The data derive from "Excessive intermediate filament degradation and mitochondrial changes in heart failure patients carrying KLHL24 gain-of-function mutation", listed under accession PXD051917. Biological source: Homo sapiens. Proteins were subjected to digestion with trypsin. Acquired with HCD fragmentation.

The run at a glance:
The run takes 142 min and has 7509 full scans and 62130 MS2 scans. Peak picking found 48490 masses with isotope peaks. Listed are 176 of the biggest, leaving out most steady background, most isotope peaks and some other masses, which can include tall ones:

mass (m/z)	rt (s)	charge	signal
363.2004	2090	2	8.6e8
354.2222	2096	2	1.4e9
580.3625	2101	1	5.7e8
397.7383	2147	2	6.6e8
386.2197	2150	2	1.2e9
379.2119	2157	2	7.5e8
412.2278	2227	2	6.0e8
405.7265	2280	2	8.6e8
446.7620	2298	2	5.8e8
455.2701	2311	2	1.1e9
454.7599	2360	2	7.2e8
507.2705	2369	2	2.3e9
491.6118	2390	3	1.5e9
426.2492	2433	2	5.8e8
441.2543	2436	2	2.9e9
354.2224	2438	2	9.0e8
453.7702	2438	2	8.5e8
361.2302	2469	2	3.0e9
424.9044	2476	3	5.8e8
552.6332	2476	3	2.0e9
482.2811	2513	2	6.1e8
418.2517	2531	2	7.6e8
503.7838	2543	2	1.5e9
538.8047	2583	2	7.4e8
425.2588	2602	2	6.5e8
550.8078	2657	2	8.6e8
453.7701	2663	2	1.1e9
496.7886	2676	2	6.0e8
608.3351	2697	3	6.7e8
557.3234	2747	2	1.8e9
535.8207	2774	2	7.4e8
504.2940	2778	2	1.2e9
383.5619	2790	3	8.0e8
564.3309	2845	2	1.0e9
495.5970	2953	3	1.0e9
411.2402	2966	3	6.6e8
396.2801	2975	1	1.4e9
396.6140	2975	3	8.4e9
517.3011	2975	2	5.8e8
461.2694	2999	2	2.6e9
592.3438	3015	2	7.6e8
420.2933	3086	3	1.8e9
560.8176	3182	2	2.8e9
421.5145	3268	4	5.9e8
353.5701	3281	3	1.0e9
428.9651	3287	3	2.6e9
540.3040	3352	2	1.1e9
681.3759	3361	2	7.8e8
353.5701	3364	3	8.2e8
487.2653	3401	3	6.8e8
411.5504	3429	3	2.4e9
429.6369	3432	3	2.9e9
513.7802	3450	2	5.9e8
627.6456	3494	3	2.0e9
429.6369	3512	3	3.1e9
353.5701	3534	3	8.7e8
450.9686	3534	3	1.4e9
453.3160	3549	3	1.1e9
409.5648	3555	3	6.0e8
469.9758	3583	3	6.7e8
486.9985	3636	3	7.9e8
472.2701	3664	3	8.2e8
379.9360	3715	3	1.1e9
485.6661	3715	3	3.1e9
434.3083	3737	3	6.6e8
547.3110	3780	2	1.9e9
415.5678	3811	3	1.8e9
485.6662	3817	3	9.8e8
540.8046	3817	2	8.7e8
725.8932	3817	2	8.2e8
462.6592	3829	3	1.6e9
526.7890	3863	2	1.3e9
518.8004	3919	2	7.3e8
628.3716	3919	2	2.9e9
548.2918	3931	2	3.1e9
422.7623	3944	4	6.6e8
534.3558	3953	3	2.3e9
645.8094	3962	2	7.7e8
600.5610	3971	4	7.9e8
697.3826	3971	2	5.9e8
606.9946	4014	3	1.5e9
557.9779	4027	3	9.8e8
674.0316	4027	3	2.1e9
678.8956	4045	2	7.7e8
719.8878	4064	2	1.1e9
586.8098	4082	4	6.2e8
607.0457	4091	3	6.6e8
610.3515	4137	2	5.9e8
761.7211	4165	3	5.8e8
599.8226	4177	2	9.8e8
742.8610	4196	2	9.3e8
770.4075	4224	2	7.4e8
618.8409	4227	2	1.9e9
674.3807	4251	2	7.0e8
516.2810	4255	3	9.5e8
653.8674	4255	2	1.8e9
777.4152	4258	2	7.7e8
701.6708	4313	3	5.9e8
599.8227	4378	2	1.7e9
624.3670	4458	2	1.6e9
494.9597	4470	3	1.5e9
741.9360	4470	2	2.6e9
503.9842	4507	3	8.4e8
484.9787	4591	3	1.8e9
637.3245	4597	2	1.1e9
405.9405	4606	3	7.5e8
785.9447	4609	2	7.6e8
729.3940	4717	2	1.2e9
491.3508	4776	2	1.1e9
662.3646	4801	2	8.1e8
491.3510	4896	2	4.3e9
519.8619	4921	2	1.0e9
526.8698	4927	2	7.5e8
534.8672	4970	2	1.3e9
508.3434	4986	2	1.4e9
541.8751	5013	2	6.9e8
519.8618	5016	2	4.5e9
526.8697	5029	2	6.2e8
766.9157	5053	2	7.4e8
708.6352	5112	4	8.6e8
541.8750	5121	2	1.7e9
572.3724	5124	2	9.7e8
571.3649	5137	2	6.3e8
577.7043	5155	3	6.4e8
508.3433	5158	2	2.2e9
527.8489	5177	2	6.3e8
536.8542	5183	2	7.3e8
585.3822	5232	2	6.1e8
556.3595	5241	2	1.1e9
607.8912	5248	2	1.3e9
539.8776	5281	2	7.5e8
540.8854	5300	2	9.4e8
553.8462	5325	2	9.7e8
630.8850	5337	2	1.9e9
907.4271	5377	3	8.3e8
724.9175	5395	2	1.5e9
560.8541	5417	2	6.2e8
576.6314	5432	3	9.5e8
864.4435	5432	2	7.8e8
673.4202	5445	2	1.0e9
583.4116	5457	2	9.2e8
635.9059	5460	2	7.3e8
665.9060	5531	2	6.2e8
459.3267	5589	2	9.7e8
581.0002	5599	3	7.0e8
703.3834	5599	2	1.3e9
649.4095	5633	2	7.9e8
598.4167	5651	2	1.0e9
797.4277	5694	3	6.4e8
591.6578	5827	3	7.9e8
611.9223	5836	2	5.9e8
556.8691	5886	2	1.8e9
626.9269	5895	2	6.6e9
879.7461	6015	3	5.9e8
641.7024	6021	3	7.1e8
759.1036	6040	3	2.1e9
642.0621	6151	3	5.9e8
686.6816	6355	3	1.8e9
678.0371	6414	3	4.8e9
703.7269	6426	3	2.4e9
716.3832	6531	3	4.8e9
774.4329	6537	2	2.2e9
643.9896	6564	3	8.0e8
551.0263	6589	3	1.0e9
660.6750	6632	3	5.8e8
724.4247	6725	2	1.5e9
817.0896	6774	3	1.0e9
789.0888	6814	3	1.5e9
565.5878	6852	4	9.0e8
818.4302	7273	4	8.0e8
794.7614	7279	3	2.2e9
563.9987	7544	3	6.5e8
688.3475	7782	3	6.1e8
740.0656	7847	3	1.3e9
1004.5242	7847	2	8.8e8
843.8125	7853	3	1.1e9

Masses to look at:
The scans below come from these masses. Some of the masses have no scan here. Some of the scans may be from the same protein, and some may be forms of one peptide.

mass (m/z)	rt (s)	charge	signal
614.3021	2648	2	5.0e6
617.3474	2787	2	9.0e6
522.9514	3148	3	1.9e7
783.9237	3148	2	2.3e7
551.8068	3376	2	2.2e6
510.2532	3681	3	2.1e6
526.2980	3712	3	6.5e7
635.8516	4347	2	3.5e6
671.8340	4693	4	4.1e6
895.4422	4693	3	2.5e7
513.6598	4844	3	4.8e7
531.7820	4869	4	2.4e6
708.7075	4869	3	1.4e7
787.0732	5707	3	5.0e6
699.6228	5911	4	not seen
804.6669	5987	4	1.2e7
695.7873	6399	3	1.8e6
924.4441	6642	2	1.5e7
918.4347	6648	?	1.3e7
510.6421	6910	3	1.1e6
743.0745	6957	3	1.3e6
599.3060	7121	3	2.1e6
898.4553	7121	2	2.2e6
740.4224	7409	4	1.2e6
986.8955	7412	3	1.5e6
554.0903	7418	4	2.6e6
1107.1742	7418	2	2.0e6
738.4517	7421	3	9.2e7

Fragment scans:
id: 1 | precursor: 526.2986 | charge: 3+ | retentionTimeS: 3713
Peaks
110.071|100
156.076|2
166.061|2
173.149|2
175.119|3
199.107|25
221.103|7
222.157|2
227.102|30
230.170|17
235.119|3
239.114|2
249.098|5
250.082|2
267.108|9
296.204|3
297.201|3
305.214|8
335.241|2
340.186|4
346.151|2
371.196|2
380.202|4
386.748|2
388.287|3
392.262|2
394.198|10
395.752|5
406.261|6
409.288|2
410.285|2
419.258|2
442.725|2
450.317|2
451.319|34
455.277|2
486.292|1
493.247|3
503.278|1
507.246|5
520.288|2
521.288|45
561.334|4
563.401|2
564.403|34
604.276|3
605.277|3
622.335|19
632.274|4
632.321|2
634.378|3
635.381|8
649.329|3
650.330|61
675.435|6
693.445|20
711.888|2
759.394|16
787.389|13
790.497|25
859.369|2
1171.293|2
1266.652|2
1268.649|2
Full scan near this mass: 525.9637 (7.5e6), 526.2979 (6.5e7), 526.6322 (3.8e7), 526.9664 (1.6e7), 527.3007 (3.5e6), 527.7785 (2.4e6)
Matches:
1) (+304.21)-TDEHPELK(+304.21) (prob. 0.99)
Labelled peaks:
- 110.071: immonium H
- 199.107: internal-PE-CO
- 227.102: internal-PE
- 235.119: internal-HP
- 239.114: internal-EH-CO
- 249.098: internal-EH-H2O
- 267.108: internal-EH
- 305.214: tag ion
- 340.186: internal-PEL
- 386.748: y4-H2O^2
- 394.198: b4^2
- 395.752: y4^2
- 406.261: b1
- 442.725: b5^2
- 451.319: y1
- 455.277: y5-H2O^2
- 503.278: b2-H2O
- 507.246: b6^2
- 521.288: b2
- 564.403: y2
- 622.335: a3
- 632.321: b3-H2O
- 650.330: b3
- 675.435: y3-H2O
- 693.445: y3
- 759.394: a4
- 787.389: b4
- 790.497: y4

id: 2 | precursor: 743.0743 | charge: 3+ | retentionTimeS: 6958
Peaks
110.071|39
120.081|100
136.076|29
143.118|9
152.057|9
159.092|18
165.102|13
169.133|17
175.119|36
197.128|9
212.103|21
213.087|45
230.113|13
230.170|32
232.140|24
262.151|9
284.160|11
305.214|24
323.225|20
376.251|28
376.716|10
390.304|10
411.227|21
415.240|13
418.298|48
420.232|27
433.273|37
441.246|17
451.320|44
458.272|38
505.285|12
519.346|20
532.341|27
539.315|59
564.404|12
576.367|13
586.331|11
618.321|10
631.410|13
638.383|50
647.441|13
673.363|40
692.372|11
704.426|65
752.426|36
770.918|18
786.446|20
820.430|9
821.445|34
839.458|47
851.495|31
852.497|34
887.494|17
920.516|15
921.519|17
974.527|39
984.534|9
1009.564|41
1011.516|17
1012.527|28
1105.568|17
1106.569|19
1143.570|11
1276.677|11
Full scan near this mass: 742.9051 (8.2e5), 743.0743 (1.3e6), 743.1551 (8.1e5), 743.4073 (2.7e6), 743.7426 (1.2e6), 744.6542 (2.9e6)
Matches:
1) (+304.21)-AYVNSLGLMSTLSQPVSR (prob. 0.99)
Labelled peaks:
- 136.076: immonium Y
- 175.119: y1
- 262.151: y2
- 284.160: internal-PVS
- 305.214: tag ion
- 376.251: b1
- 415.240: internal-LGLM
- 441.246: y4-NH3
- 458.272: y4
- 539.315: b2
- 586.331: y5
- 638.383: b3
- 673.363: y6
- 752.426: b4
- 786.446: y7
- 821.445: b5-H2O
- 839.458: b5
- 887.494: y8
- 974.527: y9
- 1009.564: b7
- 1105.568: y10
- 1106.569: y10+i

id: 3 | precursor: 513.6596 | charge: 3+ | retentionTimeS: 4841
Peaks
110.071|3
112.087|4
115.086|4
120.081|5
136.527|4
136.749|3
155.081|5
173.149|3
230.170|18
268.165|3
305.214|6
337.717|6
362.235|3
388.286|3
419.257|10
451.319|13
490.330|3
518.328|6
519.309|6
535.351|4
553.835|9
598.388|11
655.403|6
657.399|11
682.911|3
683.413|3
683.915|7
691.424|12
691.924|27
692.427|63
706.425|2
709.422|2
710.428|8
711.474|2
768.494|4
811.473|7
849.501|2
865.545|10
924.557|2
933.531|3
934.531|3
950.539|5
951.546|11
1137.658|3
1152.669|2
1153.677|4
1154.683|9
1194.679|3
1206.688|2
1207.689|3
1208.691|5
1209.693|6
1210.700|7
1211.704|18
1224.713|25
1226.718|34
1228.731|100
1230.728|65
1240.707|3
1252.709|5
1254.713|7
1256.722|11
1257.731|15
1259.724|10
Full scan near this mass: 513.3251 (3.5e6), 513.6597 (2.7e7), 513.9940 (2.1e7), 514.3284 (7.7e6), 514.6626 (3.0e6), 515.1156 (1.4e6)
Matches:
1) (+304.21)-GGVRPGLFK(+304.21) (prob. 0.90)
Labelled peaks:
- 112.087: immonium R-NH3
- 120.081: immonium F
- 305.214: tag ion
- 337.717: b4^2
- 362.235: b1
- 419.257: b2
- 451.319: y1
- 490.330: a3
- 518.328: b3
- 598.388: y2
- 657.399: b4-NH3
- 711.474: y3
- 768.494: y4
- 811.473: b6-NH3
- 865.545: y5
- 924.557: b7-NH3

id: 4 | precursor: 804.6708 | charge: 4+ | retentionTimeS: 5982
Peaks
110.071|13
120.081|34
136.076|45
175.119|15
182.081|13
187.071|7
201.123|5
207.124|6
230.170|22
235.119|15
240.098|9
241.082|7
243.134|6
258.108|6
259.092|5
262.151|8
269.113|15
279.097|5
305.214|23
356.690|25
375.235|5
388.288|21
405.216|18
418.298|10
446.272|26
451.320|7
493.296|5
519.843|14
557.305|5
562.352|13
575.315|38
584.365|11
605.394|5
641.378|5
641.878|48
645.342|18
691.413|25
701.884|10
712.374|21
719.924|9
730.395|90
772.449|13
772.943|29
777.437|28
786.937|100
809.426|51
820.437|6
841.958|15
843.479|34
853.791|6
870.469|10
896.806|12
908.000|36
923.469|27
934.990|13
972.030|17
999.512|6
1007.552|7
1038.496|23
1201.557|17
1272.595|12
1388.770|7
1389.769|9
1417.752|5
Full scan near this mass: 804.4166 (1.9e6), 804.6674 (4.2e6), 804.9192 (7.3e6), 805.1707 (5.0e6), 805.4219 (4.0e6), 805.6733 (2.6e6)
Matches:
1) (+304.21)-LNQSQREELGLIEQAYDNPHEALSR at M+1 (prob. 0.90)
Labelled peaks:
- 110.071: immonium H
- 136.076: immonium Y
- 175.119: y1
- 201.123: internal-LS
- 207.124: internal-PH-CO
- 235.119: internal-PH
- 240.098: internal-EQ-H2O
- 241.082: internal-EE-H2O
- 243.134: internal-EL
- 258.108: internal-EQ
- 259.092: internal-EE
- 262.151: y2
- 279.097: internal-YD
- 305.214: tag ion
- 356.690: y6^2
- 375.235: y3
- 405.216: y7^2
- 418.298: b1
- 446.272: y4
- 557.305: y5-H2O
- 575.315: y5
- 645.342: b8^2
- 701.884: b9^2
- 712.374: y6
- 730.395: b10^2
- 786.937: b11^2
- 809.426: y7
- 843.479: b12^2
- 908.000: b13^2
- 923.469: y8
- 972.030: b14^2
- 1007.552: b15^2
- 1038.496: y9
- 1201.557: y10
- 1272.595: y11

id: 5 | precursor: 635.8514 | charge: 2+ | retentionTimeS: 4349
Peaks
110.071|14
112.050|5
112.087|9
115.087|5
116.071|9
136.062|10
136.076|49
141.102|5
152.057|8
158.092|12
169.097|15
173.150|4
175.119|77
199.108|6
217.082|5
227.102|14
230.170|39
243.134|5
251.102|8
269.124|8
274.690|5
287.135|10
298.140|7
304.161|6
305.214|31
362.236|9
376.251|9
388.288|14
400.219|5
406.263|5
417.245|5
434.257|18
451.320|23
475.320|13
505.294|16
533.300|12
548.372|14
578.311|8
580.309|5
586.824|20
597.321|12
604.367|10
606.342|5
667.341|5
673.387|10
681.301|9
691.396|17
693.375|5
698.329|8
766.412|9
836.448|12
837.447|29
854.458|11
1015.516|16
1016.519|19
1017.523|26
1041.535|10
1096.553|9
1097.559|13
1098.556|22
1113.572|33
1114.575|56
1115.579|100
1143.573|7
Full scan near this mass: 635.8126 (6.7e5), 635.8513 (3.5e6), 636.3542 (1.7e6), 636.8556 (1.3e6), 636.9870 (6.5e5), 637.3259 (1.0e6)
Matches:
1) (+304.21)-EAVSYIER (prob. 0.99)
Labelled peaks:
- 112.087: immonium R-NH3
- 136.076: immonium Y
- 158.092: y1-NH3
- 175.119: y1
- 287.135: y2-NH3
- 304.161: y2
- 305.214: tag ion
- 400.219: y3-NH3
- 406.263: a1
- 417.245: y3
- 434.257: b1
- 505.294: b2
- 580.309: y4
- 604.367: b3
- 667.341: y5
- 673.387: b4-H2O
- 691.396: b4
- 766.412: y6
- 836.448: b5-H2O
- 837.447: y7
- 854.458: b5

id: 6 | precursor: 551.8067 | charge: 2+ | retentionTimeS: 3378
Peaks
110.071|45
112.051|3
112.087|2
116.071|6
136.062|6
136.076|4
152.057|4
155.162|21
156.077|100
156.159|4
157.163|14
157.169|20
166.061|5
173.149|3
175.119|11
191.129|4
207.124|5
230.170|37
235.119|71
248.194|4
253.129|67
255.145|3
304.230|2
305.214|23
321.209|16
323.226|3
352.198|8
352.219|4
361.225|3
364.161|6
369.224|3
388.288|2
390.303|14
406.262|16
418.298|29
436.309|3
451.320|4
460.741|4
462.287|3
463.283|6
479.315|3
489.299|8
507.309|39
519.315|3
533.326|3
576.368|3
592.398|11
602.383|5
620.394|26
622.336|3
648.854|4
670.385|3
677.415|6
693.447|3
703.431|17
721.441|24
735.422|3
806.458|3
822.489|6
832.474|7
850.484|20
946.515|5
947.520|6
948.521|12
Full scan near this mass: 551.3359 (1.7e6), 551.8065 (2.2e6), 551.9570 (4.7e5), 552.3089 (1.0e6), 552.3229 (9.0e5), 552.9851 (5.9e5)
Matches:
1) (+304.21)-TTITEPH (prob. 0.99)
Labelled peaks:
- 110.071: immonium H
- 156.077: y1
- 235.119: y2-H2O
- 253.129: y2
- 305.214: tag ion
- 364.161: y3-H2O
- 406.262: b1
- 479.315: a2
- 489.299: b2-H2O
- 507.309: b2
- 592.398: a3
- 602.383: b3-H2O
- 620.394: b3
- 693.447: a4
- 703.431: b4-H2O
- 721.441: b4
- 822.489: a5
- 832.474: b5-H2O
- 850.484: b5

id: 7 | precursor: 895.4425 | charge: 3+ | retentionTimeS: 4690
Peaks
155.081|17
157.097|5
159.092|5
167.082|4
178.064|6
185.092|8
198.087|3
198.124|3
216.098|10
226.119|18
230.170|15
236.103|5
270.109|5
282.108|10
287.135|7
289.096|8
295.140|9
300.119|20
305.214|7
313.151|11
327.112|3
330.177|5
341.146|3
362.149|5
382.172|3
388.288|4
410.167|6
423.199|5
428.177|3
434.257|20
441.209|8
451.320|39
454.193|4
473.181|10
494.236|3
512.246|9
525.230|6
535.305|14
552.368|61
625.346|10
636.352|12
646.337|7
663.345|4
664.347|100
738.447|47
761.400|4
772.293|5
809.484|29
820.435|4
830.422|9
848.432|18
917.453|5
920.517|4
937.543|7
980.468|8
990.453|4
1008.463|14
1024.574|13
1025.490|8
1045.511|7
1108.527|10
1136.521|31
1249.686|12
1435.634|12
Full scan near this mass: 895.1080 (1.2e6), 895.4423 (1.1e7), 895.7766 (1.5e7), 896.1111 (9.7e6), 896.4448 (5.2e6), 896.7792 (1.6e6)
Matches:
1) (+304.21)-ETEPSC(+57.02)QPSDPGASQAWTK(+304.21) (prob. 0.99)
Labelled peaks:
- 155.081: internal-PG
- 157.097: internal-PS-CO
- 159.092: immonium W
- 167.082: internal-PS-H2O
- 185.092: internal-PS
- 198.087: internal-SQ-H2O
- 198.124: internal-QP-CO
- 216.098: internal-SQ
- 226.119: internal-QP
- 270.109: internal-DPG
- 282.108: internal-PSD-H2O
- 287.135: internal-ASQ
- 289.096: internal-C(+57.02)Q
- 295.140: internal-QPS-H2O
- 300.119: internal-PSD
- 305.214: tag ion
- 313.151: internal-QPS
- 341.146: internal-DPGA
- 428.177: internal-QPSD
- 434.257: b1
- 441.209: internal-PGASQ
- 451.320: y1
- 454.193: internal-PSDPG
- 473.181: internal-PSC(+57.02)Q
- 512.246: internal-PGASQA
- 525.230: internal-PSDPGA
- 535.305: b2
- 552.368: y2
- 625.346: y9^2
- 636.352: a3
- 646.337: b3-H2O
- 664.347: b3
- 738.447: y3
- 761.400: b4
- 809.484: y4
- 820.435: a5
- 830.422: b5-H2O
- 848.432: b5
- 920.517: y5-NH3
- 937.543: y5
- 980.468: a6
- 990.453: b6-H2O
- 1008.463: b6
- 1024.574: y6
- 1108.527: a7
- 1136.521: b7
- 1249.686: y9
- 1435.634: b10

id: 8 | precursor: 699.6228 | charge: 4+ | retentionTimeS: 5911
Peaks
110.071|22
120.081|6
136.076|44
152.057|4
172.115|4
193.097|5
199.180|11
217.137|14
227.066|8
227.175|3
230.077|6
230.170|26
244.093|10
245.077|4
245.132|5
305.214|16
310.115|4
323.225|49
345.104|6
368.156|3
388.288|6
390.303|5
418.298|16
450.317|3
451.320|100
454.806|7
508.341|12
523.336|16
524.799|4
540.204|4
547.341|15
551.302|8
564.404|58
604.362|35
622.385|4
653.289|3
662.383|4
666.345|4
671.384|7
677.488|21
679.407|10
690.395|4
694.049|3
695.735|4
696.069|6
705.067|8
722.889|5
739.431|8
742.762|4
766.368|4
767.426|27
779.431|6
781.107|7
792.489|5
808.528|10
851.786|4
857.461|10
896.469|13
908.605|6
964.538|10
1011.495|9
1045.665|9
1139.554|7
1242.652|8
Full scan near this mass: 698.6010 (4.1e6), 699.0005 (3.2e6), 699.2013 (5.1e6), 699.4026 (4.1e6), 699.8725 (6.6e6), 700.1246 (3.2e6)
Matches:
1) (+304.21)-IEGYEDQVLITEHGDLGNGK(+304.21) (prob. 0.99)
Labelled peaks:
- 110.071: immonium H
- 136.076: immonium Y
- 199.180: internal-LI-CO
- 227.066: internal-ED-H2O
- 227.175: internal-LI
- 244.093: internal-DQ
- 245.077: internal-ED
- 305.214: tag ion
- 310.115: internal-HGD
- 368.156: internal-TEH
- 390.303: a1
- 418.298: b1
- 451.320: y1
- 508.341: y2
- 547.341: b2
- 551.302: y8^2
- 604.362: b3
- 622.385: y3
- 662.383: y4-NH3
- 666.345: y10^2
- 679.407: y4
- 722.889: y11^2
- 739.431: a4
- 767.426: b4
- 779.431: y12^2
- 792.489: y5
- 896.469: b5
- 964.538: y7
- 1011.495: b6
- 1139.554: b7

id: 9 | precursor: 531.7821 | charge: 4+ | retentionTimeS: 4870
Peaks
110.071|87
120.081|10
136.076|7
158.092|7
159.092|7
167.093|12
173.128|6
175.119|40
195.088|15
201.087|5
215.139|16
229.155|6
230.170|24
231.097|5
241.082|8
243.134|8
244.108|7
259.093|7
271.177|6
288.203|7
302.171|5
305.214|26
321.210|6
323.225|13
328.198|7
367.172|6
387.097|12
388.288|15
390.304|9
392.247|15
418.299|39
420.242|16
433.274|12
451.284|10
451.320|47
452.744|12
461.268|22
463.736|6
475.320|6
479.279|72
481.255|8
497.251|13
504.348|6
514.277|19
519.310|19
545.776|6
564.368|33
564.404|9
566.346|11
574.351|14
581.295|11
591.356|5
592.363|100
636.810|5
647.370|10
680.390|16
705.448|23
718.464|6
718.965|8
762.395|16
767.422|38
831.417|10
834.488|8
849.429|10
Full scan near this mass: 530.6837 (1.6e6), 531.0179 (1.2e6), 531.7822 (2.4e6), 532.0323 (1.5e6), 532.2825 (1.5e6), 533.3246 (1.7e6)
Matches:
1) (+304.21)-SSLLEEAEGHSNDK(+304.21) (prob. 0.99)
Labelled peaks:
- 110.071: immonium H
- 167.093: internal-GH-CO
- 195.088: internal-GH
- 201.087: internal-EA
- 215.139: internal-LE-CO
- 231.097: internal-EE-CO
- 241.082: internal-EE-H2O
- 243.134: internal-LE
- 259.093: internal-EE
- 305.214: tag ion
- 392.247: b1
- 451.284: a2
- 451.320: y1
- 452.744: y5^2
- 461.268: b2-H2O
- 479.279: b2
- 481.255: y6^2
- 545.776: y7^2
- 564.368: a3
- 566.346: y2
- 574.351: b3-H2O
- 581.295: y8^2
- 592.363: b3
- 636.810: y9-H2O^2
- 680.390: y3
- 705.448: b4
- 767.422: y4
- 834.488: b5

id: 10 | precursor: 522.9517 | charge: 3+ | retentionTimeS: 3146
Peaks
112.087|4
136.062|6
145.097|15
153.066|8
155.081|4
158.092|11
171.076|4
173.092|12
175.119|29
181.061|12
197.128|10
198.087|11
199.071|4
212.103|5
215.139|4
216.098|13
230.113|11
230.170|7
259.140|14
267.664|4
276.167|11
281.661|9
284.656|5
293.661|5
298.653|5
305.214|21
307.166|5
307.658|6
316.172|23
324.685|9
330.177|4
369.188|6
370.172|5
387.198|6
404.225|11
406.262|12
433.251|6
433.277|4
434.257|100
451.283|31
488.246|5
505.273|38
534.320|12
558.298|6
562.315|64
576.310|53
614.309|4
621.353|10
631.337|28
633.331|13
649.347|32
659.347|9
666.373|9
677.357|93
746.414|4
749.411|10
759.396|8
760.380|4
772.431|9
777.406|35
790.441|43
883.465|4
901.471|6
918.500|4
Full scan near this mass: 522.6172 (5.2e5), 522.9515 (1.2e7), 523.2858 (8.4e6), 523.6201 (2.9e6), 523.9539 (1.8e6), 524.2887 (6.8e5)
Matches:
1) (+304.21)-EQSQLTATQTR (prob. 0.99)
Labelled peaks:
- 112.087: immonium R-NH3
- 145.097: internal-TA-CO
- 155.081: internal-TA-H2O
- 158.092: y1-NH3
- 173.092: internal-TA
- 175.119: y1
- 197.128: internal-LT-H2O
- 198.087: internal-QS-H2O
- 212.103: internal-TQ-H2O
- 215.139: internal-LT
- 216.098: internal-QS
- 230.113: internal-TQ
- 259.140: y2-NH3
- 276.167: y2
- 305.214: tag ion
- 330.177: y6-H2O^2
- 387.198: y3-NH3
- 404.225: y3
- 406.262: a1
- 434.257: b1
- 488.246: y4-NH3
- 505.273: y4
- 534.320: a2
- 558.298: y5-H2O
- 562.315: b2
- 576.310: y5
- 621.353: a3
- 631.337: b3-H2O
- 649.347: b3
- 659.347: y6-H2O
- 677.357: y6
- 749.411: a4
- 759.396: b4-H2O
- 760.380: b4-NH3
- 772.431: y7-H2O
- 777.406: b4
- 790.441: y7
- 901.471: y8-NH3
- 918.500: y8

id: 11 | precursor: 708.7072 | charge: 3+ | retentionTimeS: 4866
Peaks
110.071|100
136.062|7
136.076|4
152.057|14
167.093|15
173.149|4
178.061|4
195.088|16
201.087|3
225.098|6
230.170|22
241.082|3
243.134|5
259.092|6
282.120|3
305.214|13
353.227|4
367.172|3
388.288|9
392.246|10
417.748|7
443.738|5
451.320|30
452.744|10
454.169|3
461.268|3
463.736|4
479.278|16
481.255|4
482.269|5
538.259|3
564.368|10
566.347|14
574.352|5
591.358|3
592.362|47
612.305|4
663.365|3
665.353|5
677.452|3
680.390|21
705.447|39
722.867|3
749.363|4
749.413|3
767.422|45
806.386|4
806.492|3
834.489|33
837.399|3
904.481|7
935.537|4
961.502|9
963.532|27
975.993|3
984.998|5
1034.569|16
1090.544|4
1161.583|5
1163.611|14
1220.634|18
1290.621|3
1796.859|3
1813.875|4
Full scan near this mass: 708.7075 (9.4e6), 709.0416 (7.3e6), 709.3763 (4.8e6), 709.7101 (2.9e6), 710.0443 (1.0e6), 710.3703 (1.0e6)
Same neutral mass as scan 9, in a different charge state and at about the same time. The peaks in common include that scan's b4, b5, y1, y2, y3, y4, y5^2 and y6^2.
Matches:
1) (+304.21)-SSLLEEAEGHSNDK(+304.21) (prob. 0.99)
Labelled peaks:
- 110.071: immonium H
- 167.093: internal-GH-CO
- 195.088: internal-GH
- 201.087: internal-EA
- 225.098: internal-HS
- 241.082: internal-EE-H2O
- 243.134: internal-LE
- 259.092: internal-EE
- 282.120: internal-GHS
- 305.214: tag ion
- 392.246: b1
- 443.738: y5-H2O^2
- 451.320: y1
- 452.744: y5^2
- 454.169: internal-HSND
- 461.268: b2-H2O
- 479.278: b2
- 481.255: y6^2
- 564.368: a3
- 566.347: y2
- 574.352: b3-H2O
- 592.362: b3
- 663.365: y3-NH3
- 677.452: a4
- 680.390: y3
- 705.447: b4
- 722.867: b11^2
- 749.413: y4-H2O
- 767.422: y4
- 806.492: a5
- 834.489: b5
- 837.399: b13^2
- 904.481: y5
- 935.537: a6
- 961.502: y6
- 963.532: b6
- 1034.569: b7
- 1090.544: y7
- 1161.583: y8
- 1163.611: b8
- 1220.634: b9
- 1290.621: y9

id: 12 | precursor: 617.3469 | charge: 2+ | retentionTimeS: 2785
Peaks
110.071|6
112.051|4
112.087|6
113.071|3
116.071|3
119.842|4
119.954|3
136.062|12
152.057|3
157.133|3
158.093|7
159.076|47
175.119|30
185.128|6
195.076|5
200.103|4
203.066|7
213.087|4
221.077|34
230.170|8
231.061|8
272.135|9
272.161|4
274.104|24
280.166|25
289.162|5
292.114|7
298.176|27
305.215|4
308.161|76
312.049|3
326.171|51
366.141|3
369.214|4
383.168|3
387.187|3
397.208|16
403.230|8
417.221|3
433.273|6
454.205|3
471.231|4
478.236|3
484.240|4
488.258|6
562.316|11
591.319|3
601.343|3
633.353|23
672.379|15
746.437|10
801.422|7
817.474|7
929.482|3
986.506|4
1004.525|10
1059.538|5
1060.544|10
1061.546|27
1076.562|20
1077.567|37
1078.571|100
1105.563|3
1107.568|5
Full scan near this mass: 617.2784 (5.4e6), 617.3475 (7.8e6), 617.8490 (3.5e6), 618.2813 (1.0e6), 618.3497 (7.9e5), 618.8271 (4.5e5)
Matches:
1) (+304.21)-QEAIAQNR (prob. 0.99)
Labelled peaks:
- 112.087: immonium R-NH3
- 158.093: y1-NH3
- 175.119: y1
- 272.135: y2-NH3
- 289.162: y2
- 305.215: tag ion
- 417.221: y3
- 433.273: b1
- 471.231: y4-NH3
- 488.258: y4
- 562.316: b2
- 601.343: y5
- 633.353: b3
- 672.379: y6
- 746.437: b4
- 801.422: y7
- 817.474: b5

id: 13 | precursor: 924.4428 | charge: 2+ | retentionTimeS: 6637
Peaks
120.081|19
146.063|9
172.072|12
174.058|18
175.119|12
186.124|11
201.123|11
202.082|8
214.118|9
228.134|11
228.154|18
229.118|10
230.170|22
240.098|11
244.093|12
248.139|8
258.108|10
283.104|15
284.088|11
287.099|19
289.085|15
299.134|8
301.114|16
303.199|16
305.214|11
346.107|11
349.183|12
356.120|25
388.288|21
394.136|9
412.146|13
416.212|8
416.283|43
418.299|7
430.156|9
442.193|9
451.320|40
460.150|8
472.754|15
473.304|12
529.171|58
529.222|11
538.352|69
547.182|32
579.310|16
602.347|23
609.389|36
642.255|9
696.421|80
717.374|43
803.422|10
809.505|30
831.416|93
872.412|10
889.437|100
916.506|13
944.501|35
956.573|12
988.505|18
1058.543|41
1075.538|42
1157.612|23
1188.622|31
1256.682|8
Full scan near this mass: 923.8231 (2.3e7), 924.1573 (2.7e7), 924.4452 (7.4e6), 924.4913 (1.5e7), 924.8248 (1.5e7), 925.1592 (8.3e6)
Matches:
1) (+42.01)-MDGNSLLSVPSNLESSR (prob. 0.99)
Labelled peaks:
- 146.063: a1
- 174.058: b1
- 175.119: y1
- 287.099: internal-DGN
- 289.085: b2
- 299.134: internal-PSN
- 346.107: b3
- 349.183: y3
- 460.150: b4
- 529.171: b5-H2O
- 547.182: b5
- 642.255: b6-H2O
- 872.412: y8-NH3
- 889.437: y8
- 988.505: y9
- 1075.538: y10
- 1188.622: y11
Probable second peptide in the scan: (+304.21)-LGEDNINVVEGNEQFISASK(+304.21), charge 3, m/z 924.49; its peaks: y1 451.320, y2 538.352, y3 609.389, y4 696.421, y5 809.505, y6 956.573

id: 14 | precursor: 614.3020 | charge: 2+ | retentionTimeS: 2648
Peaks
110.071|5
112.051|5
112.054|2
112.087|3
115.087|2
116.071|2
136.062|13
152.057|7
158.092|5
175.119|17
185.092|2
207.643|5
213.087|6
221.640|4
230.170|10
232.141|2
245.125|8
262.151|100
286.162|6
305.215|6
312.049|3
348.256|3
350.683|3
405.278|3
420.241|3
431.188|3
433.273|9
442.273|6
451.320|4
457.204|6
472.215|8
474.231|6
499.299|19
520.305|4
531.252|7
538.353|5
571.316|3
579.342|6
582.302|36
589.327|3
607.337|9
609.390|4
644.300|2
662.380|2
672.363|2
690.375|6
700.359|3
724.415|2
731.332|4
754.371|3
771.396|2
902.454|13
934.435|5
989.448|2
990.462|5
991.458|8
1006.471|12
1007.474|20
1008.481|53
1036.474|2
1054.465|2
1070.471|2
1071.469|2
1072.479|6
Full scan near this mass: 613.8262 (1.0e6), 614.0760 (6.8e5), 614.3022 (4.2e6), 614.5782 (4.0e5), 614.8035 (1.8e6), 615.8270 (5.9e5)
Matches:
1) (+304.21)-QSSM(+15.99)PDSR (prob. 0.99)
Labelled peaks:
- 112.087: immonium R-NH3
- 158.092: y1-NH3
- 175.119: y1
- 245.125: y2-NH3
- 262.151: y2
- 305.215: tag ion
- 405.278: a1
- 433.273: b1
- 457.204: y4-NH3
- 474.231: y4
- 520.305: b2
- 579.342: a3
- 582.302: precursor-CH4SO^2
- 589.327: b3-H2O
- 607.337: b3
- 644.300: y6-CH4SO
- 690.375: b4-CH4SO
- 731.332: y7-CH4SO
- 754.371: b4
- 902.454: b6-CH4SO

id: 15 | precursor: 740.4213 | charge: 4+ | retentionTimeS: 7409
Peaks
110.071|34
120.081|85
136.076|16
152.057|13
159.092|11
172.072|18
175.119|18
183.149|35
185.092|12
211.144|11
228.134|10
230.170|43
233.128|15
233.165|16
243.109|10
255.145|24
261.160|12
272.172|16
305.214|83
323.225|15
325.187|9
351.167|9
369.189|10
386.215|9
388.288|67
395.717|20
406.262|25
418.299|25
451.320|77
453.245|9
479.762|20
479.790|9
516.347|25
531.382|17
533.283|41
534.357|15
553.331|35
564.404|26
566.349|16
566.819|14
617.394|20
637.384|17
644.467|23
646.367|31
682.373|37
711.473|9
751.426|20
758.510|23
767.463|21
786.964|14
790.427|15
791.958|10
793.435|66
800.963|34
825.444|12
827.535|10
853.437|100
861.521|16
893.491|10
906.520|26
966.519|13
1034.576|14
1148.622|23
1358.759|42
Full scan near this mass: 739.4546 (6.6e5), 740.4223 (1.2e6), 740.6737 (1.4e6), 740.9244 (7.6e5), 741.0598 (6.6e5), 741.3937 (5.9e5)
Matches:
1) (+304.21)-TFEGNLTTK(+304.21)PINGAIFIFNPR (prob. 0.99)
Labelled peaks:
- 120.081: immonium F
- 172.072: internal-GN
- 175.119: y1
- 183.149: internal-PI-CO
- 211.144: internal-PI
- 228.134: internal-NL
- 233.165: internal-IF-CO
- 243.109: internal-NGA
- 255.145: y2-NH3
- 261.160: internal-IF
- 272.172: y2
- 305.214: tag ion
- 325.187: internal-PIN
- 369.189: y3-NH3
- 386.215: y3
- 406.262: b1
- 453.245: internal-PINGA
- 516.347: internal-TK(+304.21)-H2O
- 533.283: y4
- 534.357: internal-TK(+304.21)
- 553.331: b2
- 646.367: y5
- 682.373: b3
- 791.958: b9-H2O^2
- 793.435: y6
- 800.963: b9^2
- 825.444: a5
- 853.437: b5
- 906.520: y7
- 966.519: b6
- 1034.576: y9
- 1148.622: y10
- 1358.759: y12

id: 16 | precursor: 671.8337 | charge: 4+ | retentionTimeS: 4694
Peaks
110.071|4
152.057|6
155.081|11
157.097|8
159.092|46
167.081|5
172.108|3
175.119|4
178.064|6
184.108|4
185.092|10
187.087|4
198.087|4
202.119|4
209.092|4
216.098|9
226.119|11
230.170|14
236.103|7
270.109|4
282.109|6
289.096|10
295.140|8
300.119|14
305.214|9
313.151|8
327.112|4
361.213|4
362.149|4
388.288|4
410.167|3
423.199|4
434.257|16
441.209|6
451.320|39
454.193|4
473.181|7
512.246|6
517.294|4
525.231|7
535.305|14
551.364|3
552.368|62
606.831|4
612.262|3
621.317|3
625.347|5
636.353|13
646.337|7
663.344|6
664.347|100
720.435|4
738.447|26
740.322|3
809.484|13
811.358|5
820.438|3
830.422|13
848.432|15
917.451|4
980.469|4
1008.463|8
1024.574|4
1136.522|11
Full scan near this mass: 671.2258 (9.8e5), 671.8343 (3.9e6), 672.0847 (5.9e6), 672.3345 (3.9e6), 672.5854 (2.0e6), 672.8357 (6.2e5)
Same neutral mass as scan 7, at another charge and at about the same time. Recurring here: scan 7's b6, b7, y1, y2, y3, y4, y6 and y9^2.
Matches:
1) (+304.21)-ETEPSC(+57.02)QPSDPGASQAWTK(+304.21) (prob. 0.99)
Labelled peaks:
- 155.081: internal-PG
- 157.097: internal-PS-CO
- 159.092: immonium W
- 167.081: internal-PS-H2O
- 185.092: internal-PS
- 198.087: internal-SQ-H2O
- 216.098: internal-SQ
- 226.119: internal-QP
- 270.109: internal-DPG
- 282.109: internal-PSD-H2O
- 289.096: internal-C(+57.02)Q
- 295.140: internal-QPS-H2O
- 300.119: internal-PSD
- 305.214: tag ion
- 313.151: internal-QPS
- 361.213: y3-NH3^2
- 434.257: b1
- 441.209: internal-PGASQ
- 451.320: y1
- 454.193: internal-PSDPG
- 473.181: internal-PSC(+57.02)Q
- 512.246: internal-PGASQA
- 517.294: b2-H2O
- 525.231: internal-PSDPGA
- 535.305: b2
- 552.368: y2
- 625.347: y9^2
- 636.353: a3
- 646.337: b3-H2O
- 664.347: b3
- 720.435: y3-H2O
- 738.447: y3
- 809.484: y4
- 820.438: a5
- 830.422: b5-H2O
- 848.432: b5
- 980.469: a6
- 1008.463: b6
- 1024.574: y6
- 1136.522: b7

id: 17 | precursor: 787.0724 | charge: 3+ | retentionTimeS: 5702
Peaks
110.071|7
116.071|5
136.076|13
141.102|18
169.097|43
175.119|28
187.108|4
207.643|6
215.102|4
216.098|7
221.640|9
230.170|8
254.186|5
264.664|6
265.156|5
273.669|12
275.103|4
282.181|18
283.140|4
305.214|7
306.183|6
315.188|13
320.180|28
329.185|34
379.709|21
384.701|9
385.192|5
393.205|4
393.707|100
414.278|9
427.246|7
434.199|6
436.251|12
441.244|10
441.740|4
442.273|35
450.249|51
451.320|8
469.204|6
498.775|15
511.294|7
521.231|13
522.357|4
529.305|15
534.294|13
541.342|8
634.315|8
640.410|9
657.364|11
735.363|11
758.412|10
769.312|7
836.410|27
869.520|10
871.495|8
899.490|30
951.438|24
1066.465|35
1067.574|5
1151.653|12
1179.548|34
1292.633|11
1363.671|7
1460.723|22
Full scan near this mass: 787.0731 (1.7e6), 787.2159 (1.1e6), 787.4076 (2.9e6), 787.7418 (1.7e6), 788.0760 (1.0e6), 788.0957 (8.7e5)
Matches:
1) (+304.21)-HSQELPAILDDTTLSGSDR (prob. 0.99)
Labelled peaks:
- 110.071: immonium H
- 141.102: internal-PA-CO
- 169.097: internal-PA
- 175.119: y1
- 216.098: internal-SQ
- 221.640: b1^2
- 265.156: b2^2
- 282.181: internal-LPA
- 305.214: tag ion
- 320.180: b3-H2O^2
- 329.185: b3^2
- 384.701: b4-H2O^2
- 385.192: b4-NH3^2
- 393.707: b4^2
- 414.278: a1
- 434.199: y4
- 441.244: b5-H2O^2
- 441.740: b5-NH3^2
- 442.273: b1
- 450.249: b5^2
- 498.775: b6^2
- 511.294: b2-H2O
- 521.231: y5
- 529.305: b2
- 534.294: b7^2
- 634.315: y6
- 657.364: b3
- 735.363: y7
- 836.410: y8
- 871.495: a5
- 899.490: b5
- 951.438: y9
- 1066.465: y10
- 1067.574: b7
- 1179.548: y11
- 1292.633: y12
- 1363.671: y13
- 1460.723: y14

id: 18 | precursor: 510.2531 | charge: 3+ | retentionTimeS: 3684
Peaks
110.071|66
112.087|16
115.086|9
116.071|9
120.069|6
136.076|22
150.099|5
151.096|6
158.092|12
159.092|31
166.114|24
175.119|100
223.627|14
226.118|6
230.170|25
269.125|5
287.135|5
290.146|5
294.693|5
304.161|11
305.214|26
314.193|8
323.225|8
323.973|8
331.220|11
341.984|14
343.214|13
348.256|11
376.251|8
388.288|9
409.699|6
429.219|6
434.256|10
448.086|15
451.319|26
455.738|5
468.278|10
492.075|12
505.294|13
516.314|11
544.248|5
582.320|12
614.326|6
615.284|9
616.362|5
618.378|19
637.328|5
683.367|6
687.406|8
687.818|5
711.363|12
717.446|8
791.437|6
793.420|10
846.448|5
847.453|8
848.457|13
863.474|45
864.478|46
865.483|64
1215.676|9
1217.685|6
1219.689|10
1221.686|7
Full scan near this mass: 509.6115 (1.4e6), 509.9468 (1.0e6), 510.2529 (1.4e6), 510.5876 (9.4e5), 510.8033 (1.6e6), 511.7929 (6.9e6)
Matches:
1) (+304.21)-YNEWADDRR (prob. 0.99)
Labelled peaks:
- 112.087: immonium R-NH3
- 136.076: immonium Y
- 158.092: y1-NH3
- 159.092: immonium W
- 166.114: y2^2
- 175.119: y1
- 223.627: y3^2
- 305.214: tag ion
- 314.193: y2-NH3
- 331.220: y2
- 409.699: y6^2
- 429.219: y3-NH3
- 468.278: b1
- 544.248: y4-NH3
- 582.320: b2
- 615.284: y5-NH3
- 683.367: a3
- 711.363: b3

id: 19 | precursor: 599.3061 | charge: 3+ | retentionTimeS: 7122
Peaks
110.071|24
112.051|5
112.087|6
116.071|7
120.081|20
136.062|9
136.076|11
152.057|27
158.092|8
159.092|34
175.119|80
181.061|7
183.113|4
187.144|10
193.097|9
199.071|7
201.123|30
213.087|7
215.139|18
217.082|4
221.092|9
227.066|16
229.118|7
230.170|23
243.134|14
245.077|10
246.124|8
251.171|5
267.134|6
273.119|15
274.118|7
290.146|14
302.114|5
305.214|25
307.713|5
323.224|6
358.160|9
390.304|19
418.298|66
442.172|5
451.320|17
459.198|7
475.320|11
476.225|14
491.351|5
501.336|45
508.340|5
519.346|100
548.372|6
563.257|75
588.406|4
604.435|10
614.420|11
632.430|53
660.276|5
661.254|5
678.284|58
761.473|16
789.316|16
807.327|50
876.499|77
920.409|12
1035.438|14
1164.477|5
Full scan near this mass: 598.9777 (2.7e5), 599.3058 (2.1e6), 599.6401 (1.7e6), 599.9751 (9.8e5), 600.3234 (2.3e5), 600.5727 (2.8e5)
Matches:
1) (+304.21)-LTLEDLEDSWDR (prob. 0.99)
Labelled peaks:
- 112.087: immonium R-NH3
- 158.092: y1-NH3
- 159.092: immonium W
- 175.119: y1
- 187.144: internal-TL-CO
- 201.123: internal-DL-CO
- 215.139: internal-TL
- 217.082: internal-ED-CO
- 227.066: internal-ED-H2O
- 229.118: internal-DL
- 243.134: internal-LE
- 245.077: internal-ED
- 246.124: internal-SW-CO
- 273.119: y2-NH3
- 274.118: internal-SW
- 290.146: y2
- 302.114: internal-WD
- 305.214: tag ion
- 358.160: internal-LED
- 390.304: a1
- 418.298: b1
- 459.198: y3-NH3
- 476.225: y3
- 491.351: a2
- 501.336: b2-H2O
- 519.346: b2
- 563.257: y4
- 604.435: a3
- 614.420: b3-H2O
- 632.430: b3
- 660.276: y5-H2O
- 661.254: y5-NH3
- 678.284: y5
- 761.473: b4
- 789.316: y6-H2O
- 807.327: y6
- 876.499: b5
- 920.409: y7
- 1035.438: y8
- 1164.477: y9

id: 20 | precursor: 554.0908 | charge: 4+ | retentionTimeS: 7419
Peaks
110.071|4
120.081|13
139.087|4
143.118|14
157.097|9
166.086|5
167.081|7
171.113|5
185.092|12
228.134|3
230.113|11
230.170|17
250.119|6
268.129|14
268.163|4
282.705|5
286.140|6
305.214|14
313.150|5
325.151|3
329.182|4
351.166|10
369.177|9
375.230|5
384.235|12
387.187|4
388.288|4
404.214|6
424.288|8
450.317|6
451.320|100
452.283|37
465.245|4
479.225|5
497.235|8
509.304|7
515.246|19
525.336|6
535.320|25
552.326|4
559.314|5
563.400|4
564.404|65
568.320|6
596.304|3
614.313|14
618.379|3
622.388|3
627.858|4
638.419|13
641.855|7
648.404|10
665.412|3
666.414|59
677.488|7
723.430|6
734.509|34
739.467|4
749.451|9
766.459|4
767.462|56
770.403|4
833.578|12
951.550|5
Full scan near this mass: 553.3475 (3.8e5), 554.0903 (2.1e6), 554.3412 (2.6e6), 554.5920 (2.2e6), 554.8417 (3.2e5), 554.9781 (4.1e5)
Matches:
1) (+304.21)-FTITPSTTQVVGILK(+304.21) (prob. 0.99)
Labelled peaks:
- 120.081: immonium F
- 143.118: internal-GI-CO
- 157.097: internal-VG
- 167.081: internal-PS-H2O
- 171.113: internal-GI
- 185.092: internal-PS
- 228.134: internal-QV
- 230.113: internal-TQ
- 268.129: internal-TPS-H2O
- 282.705: y2^2
- 286.140: internal-TPS
- 305.214: tag ion
- 329.182: internal-TQV
- 387.187: internal-TPST
- 424.288: a1
- 451.320: y1
- 452.283: b1
- 515.246: internal-PSTTQ
- 525.336: a2
- 535.320: b2-H2O
- 564.404: y2
- 614.313: internal-PSTTQV
- 638.419: a3
- 648.404: b3-H2O
- 666.414: b3
- 677.488: y3
- 734.509: y4
- 739.467: a4
- 749.451: b4-H2O
- 767.462: b4
- 833.578: y5
- 951.550: b6

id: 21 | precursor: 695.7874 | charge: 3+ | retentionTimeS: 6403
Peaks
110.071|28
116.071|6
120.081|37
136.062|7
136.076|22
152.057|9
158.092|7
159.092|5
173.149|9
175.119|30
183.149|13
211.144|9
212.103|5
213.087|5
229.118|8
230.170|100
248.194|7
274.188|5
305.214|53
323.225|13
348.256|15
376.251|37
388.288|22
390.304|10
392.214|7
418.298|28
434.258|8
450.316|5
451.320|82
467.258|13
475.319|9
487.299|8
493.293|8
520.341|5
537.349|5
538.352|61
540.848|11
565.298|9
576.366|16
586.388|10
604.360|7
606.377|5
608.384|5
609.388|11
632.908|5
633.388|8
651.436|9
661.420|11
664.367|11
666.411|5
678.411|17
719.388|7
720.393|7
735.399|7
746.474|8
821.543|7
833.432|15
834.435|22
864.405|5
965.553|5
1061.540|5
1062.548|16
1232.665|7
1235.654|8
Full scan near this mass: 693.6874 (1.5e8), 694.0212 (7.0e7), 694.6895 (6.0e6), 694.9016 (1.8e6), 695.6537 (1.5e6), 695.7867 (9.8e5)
Matches:
1) (+304.21)-K(+304.21)ITEAIGIISK(+304.21) (prob. 0.95)
Labelled peaks:
- 305.214: tag ion
- 451.320: y1
- 520.341: y2-H2O
- 538.352: y2
- 540.848: b4^2
- 576.366: b5^2
- 632.908: b6^2
- 651.436: y3
- 661.420: b7^2
- 666.411: y10-NH3^2
- 821.543: y5

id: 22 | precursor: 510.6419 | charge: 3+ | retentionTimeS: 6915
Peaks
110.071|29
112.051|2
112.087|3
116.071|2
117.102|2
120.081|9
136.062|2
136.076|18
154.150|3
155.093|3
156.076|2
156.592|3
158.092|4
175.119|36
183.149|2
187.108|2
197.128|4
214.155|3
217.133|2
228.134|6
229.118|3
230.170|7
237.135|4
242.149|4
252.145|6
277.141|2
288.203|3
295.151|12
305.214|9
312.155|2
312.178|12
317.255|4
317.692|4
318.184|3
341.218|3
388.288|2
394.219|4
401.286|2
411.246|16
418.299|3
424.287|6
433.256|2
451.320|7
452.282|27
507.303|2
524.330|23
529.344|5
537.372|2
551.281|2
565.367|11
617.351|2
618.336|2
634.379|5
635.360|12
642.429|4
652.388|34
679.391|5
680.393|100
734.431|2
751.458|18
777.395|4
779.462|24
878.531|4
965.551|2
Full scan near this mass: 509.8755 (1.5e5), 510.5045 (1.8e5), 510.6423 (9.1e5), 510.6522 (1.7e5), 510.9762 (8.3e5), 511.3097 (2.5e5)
Matches:
1) (+304.21)-FLDVVQLVHR (prob. 0.99)
Labelled peaks:
- 110.071: immonium H
- 112.087: immonium R-NH3
- 120.081: immonium F
- 156.592: y2^2
- 158.092: y1-NH3
- 175.119: y1
- 214.155: internal-QL-CO
- 228.134: internal-VQ
- 229.118: internal-LD
- 237.135: internal-VH
- 242.149: internal-QL
- 295.151: y2-NH3
- 305.214: tag ion
- 312.178: y2
- 318.184: y5-NH3^2
- 341.218: internal-VQL
- 394.219: y3-NH3
- 411.246: y3
- 424.287: a1
- 452.282: b1
- 507.303: y4-NH3
- 524.330: y4
- 537.372: a2
- 565.367: b2
- 635.360: y5-NH3
- 652.388: y5
- 680.393: b3
- 734.431: y6-NH3
- 751.458: y6
- 779.462: b4
- 878.531: b5
- 965.551: y8

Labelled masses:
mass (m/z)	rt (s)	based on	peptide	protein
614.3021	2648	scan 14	(+304.21)-QSSM(+15.99)PDSR	SPHKAP
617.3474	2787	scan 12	(+304.21)-QEAIAQNR	PRPF8
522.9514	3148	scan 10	(+304.21)-EQSQLTATQTR	PRPF8
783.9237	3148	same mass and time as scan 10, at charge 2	(+304.21)-EQSQLTATQTR	PRPF8
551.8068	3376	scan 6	(+304.21)-TTITEPH	PRPF8
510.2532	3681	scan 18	(+304.21)-YNEWADDRR	DHX38
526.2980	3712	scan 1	(+304.21)-TDEHPELK(+304.21)	SPHKAP
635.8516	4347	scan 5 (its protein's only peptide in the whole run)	(+304.21)-EAVSYIER	ARSD (rests on one peptide)
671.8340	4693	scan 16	(+304.21)-ETEPSC(+57.02)QPSDPGASQAWTK(+304.21)	SPHKAP
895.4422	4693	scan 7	(+304.21)-ETEPSC(+57.02)QPSDPGASQAWTK(+304.21)	SPHKAP
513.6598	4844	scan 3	(+304.21)-GGVRPGLFK(+304.21)	SPHKAP
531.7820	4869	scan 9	(+304.21)-SSLLEEAEGHSNDK(+304.21)	SPHKAP
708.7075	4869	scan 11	(+304.21)-SSLLEEAEGHSNDK(+304.21)	SPHKAP
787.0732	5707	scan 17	(+304.21)-HSQELPAILDDTTLSGSDR	NCAPD2
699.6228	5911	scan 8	(+304.21)-IEGYEDQVLITEHGDLGNGK(+304.21)	CAPZA2
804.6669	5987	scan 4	(+304.21)-LNQSQREELGLIEQAYDNPHEALSR at M+1	PRPF8
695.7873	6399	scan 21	(+304.21)-K(+304.21)ITEAIGIISK(+304.21)	NCAPD2
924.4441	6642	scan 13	(+42.01)-MDGNSLLSVPSNLESSR	SPHKAP
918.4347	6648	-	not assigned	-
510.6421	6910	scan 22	(+304.21)-FLDVVQLVHR	SPHKAP
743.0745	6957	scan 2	(+304.21)-AYVNSLGLMSTLSQPVSR	SPHKAP
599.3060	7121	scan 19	(+304.21)-LTLEDLEDSWDR	PRPF8
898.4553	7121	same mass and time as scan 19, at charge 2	(+304.21)-LTLEDLEDSWDR	PRPF8
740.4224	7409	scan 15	(+304.21)-TFEGNLTTK(+304.21)PINGAIFIFNPR	PRPF8
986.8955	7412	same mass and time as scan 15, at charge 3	(+304.21)-TFEGNLTTK(+304.21)PINGAIFIFNPR	PRPF8
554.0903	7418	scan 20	(+304.21)-FTITPSTTQVVGILK(+304.21)	CAPZA2
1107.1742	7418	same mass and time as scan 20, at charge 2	(+304.21)-FTITPSTTQVVGILK(+304.21)	CAPZA2
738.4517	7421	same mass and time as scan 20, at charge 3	(+304.21)-FTITPSTTQVVGILK(+304.21)	CAPZA2

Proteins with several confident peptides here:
- Scans 1, 2, 3, 7, 9, 11, 13, 14, 16 and 22: 8 peptides of A-kinase anchor protein SPHKAP (SPHKAP, Q2M3C7). These scans cover residues 1-17, 746-764, 798-806, 1007-1014, 1095-1112, 1236-1243, 1450-1463 and 1654-1663 of its 1700 residues.
- Scans 4, 6, 10, 12, 15 and 19: 6 peptides of Pre-mRNA-processing-splicing factor 8 (PRPF8, Q6P2Q9). These scans cover residues 856-880, 1394-1401, 1403-1414, 1793-1813, 1959-1965 and 2035-2045 of its 2335 residues.
- Scans 8 and 20: 2 peptides of F-actin-capping protein subunit alpha-2 (CAPZA2, P47755). These scans cover residues 67-86 and 179-193 of its 286 residues.
- Scans 17 and 21: 2 peptides of Condensin complex subunit 1 (NCAPD2, Q15021). These scans cover residues 92-110 and 633-643 of its 1401 residues.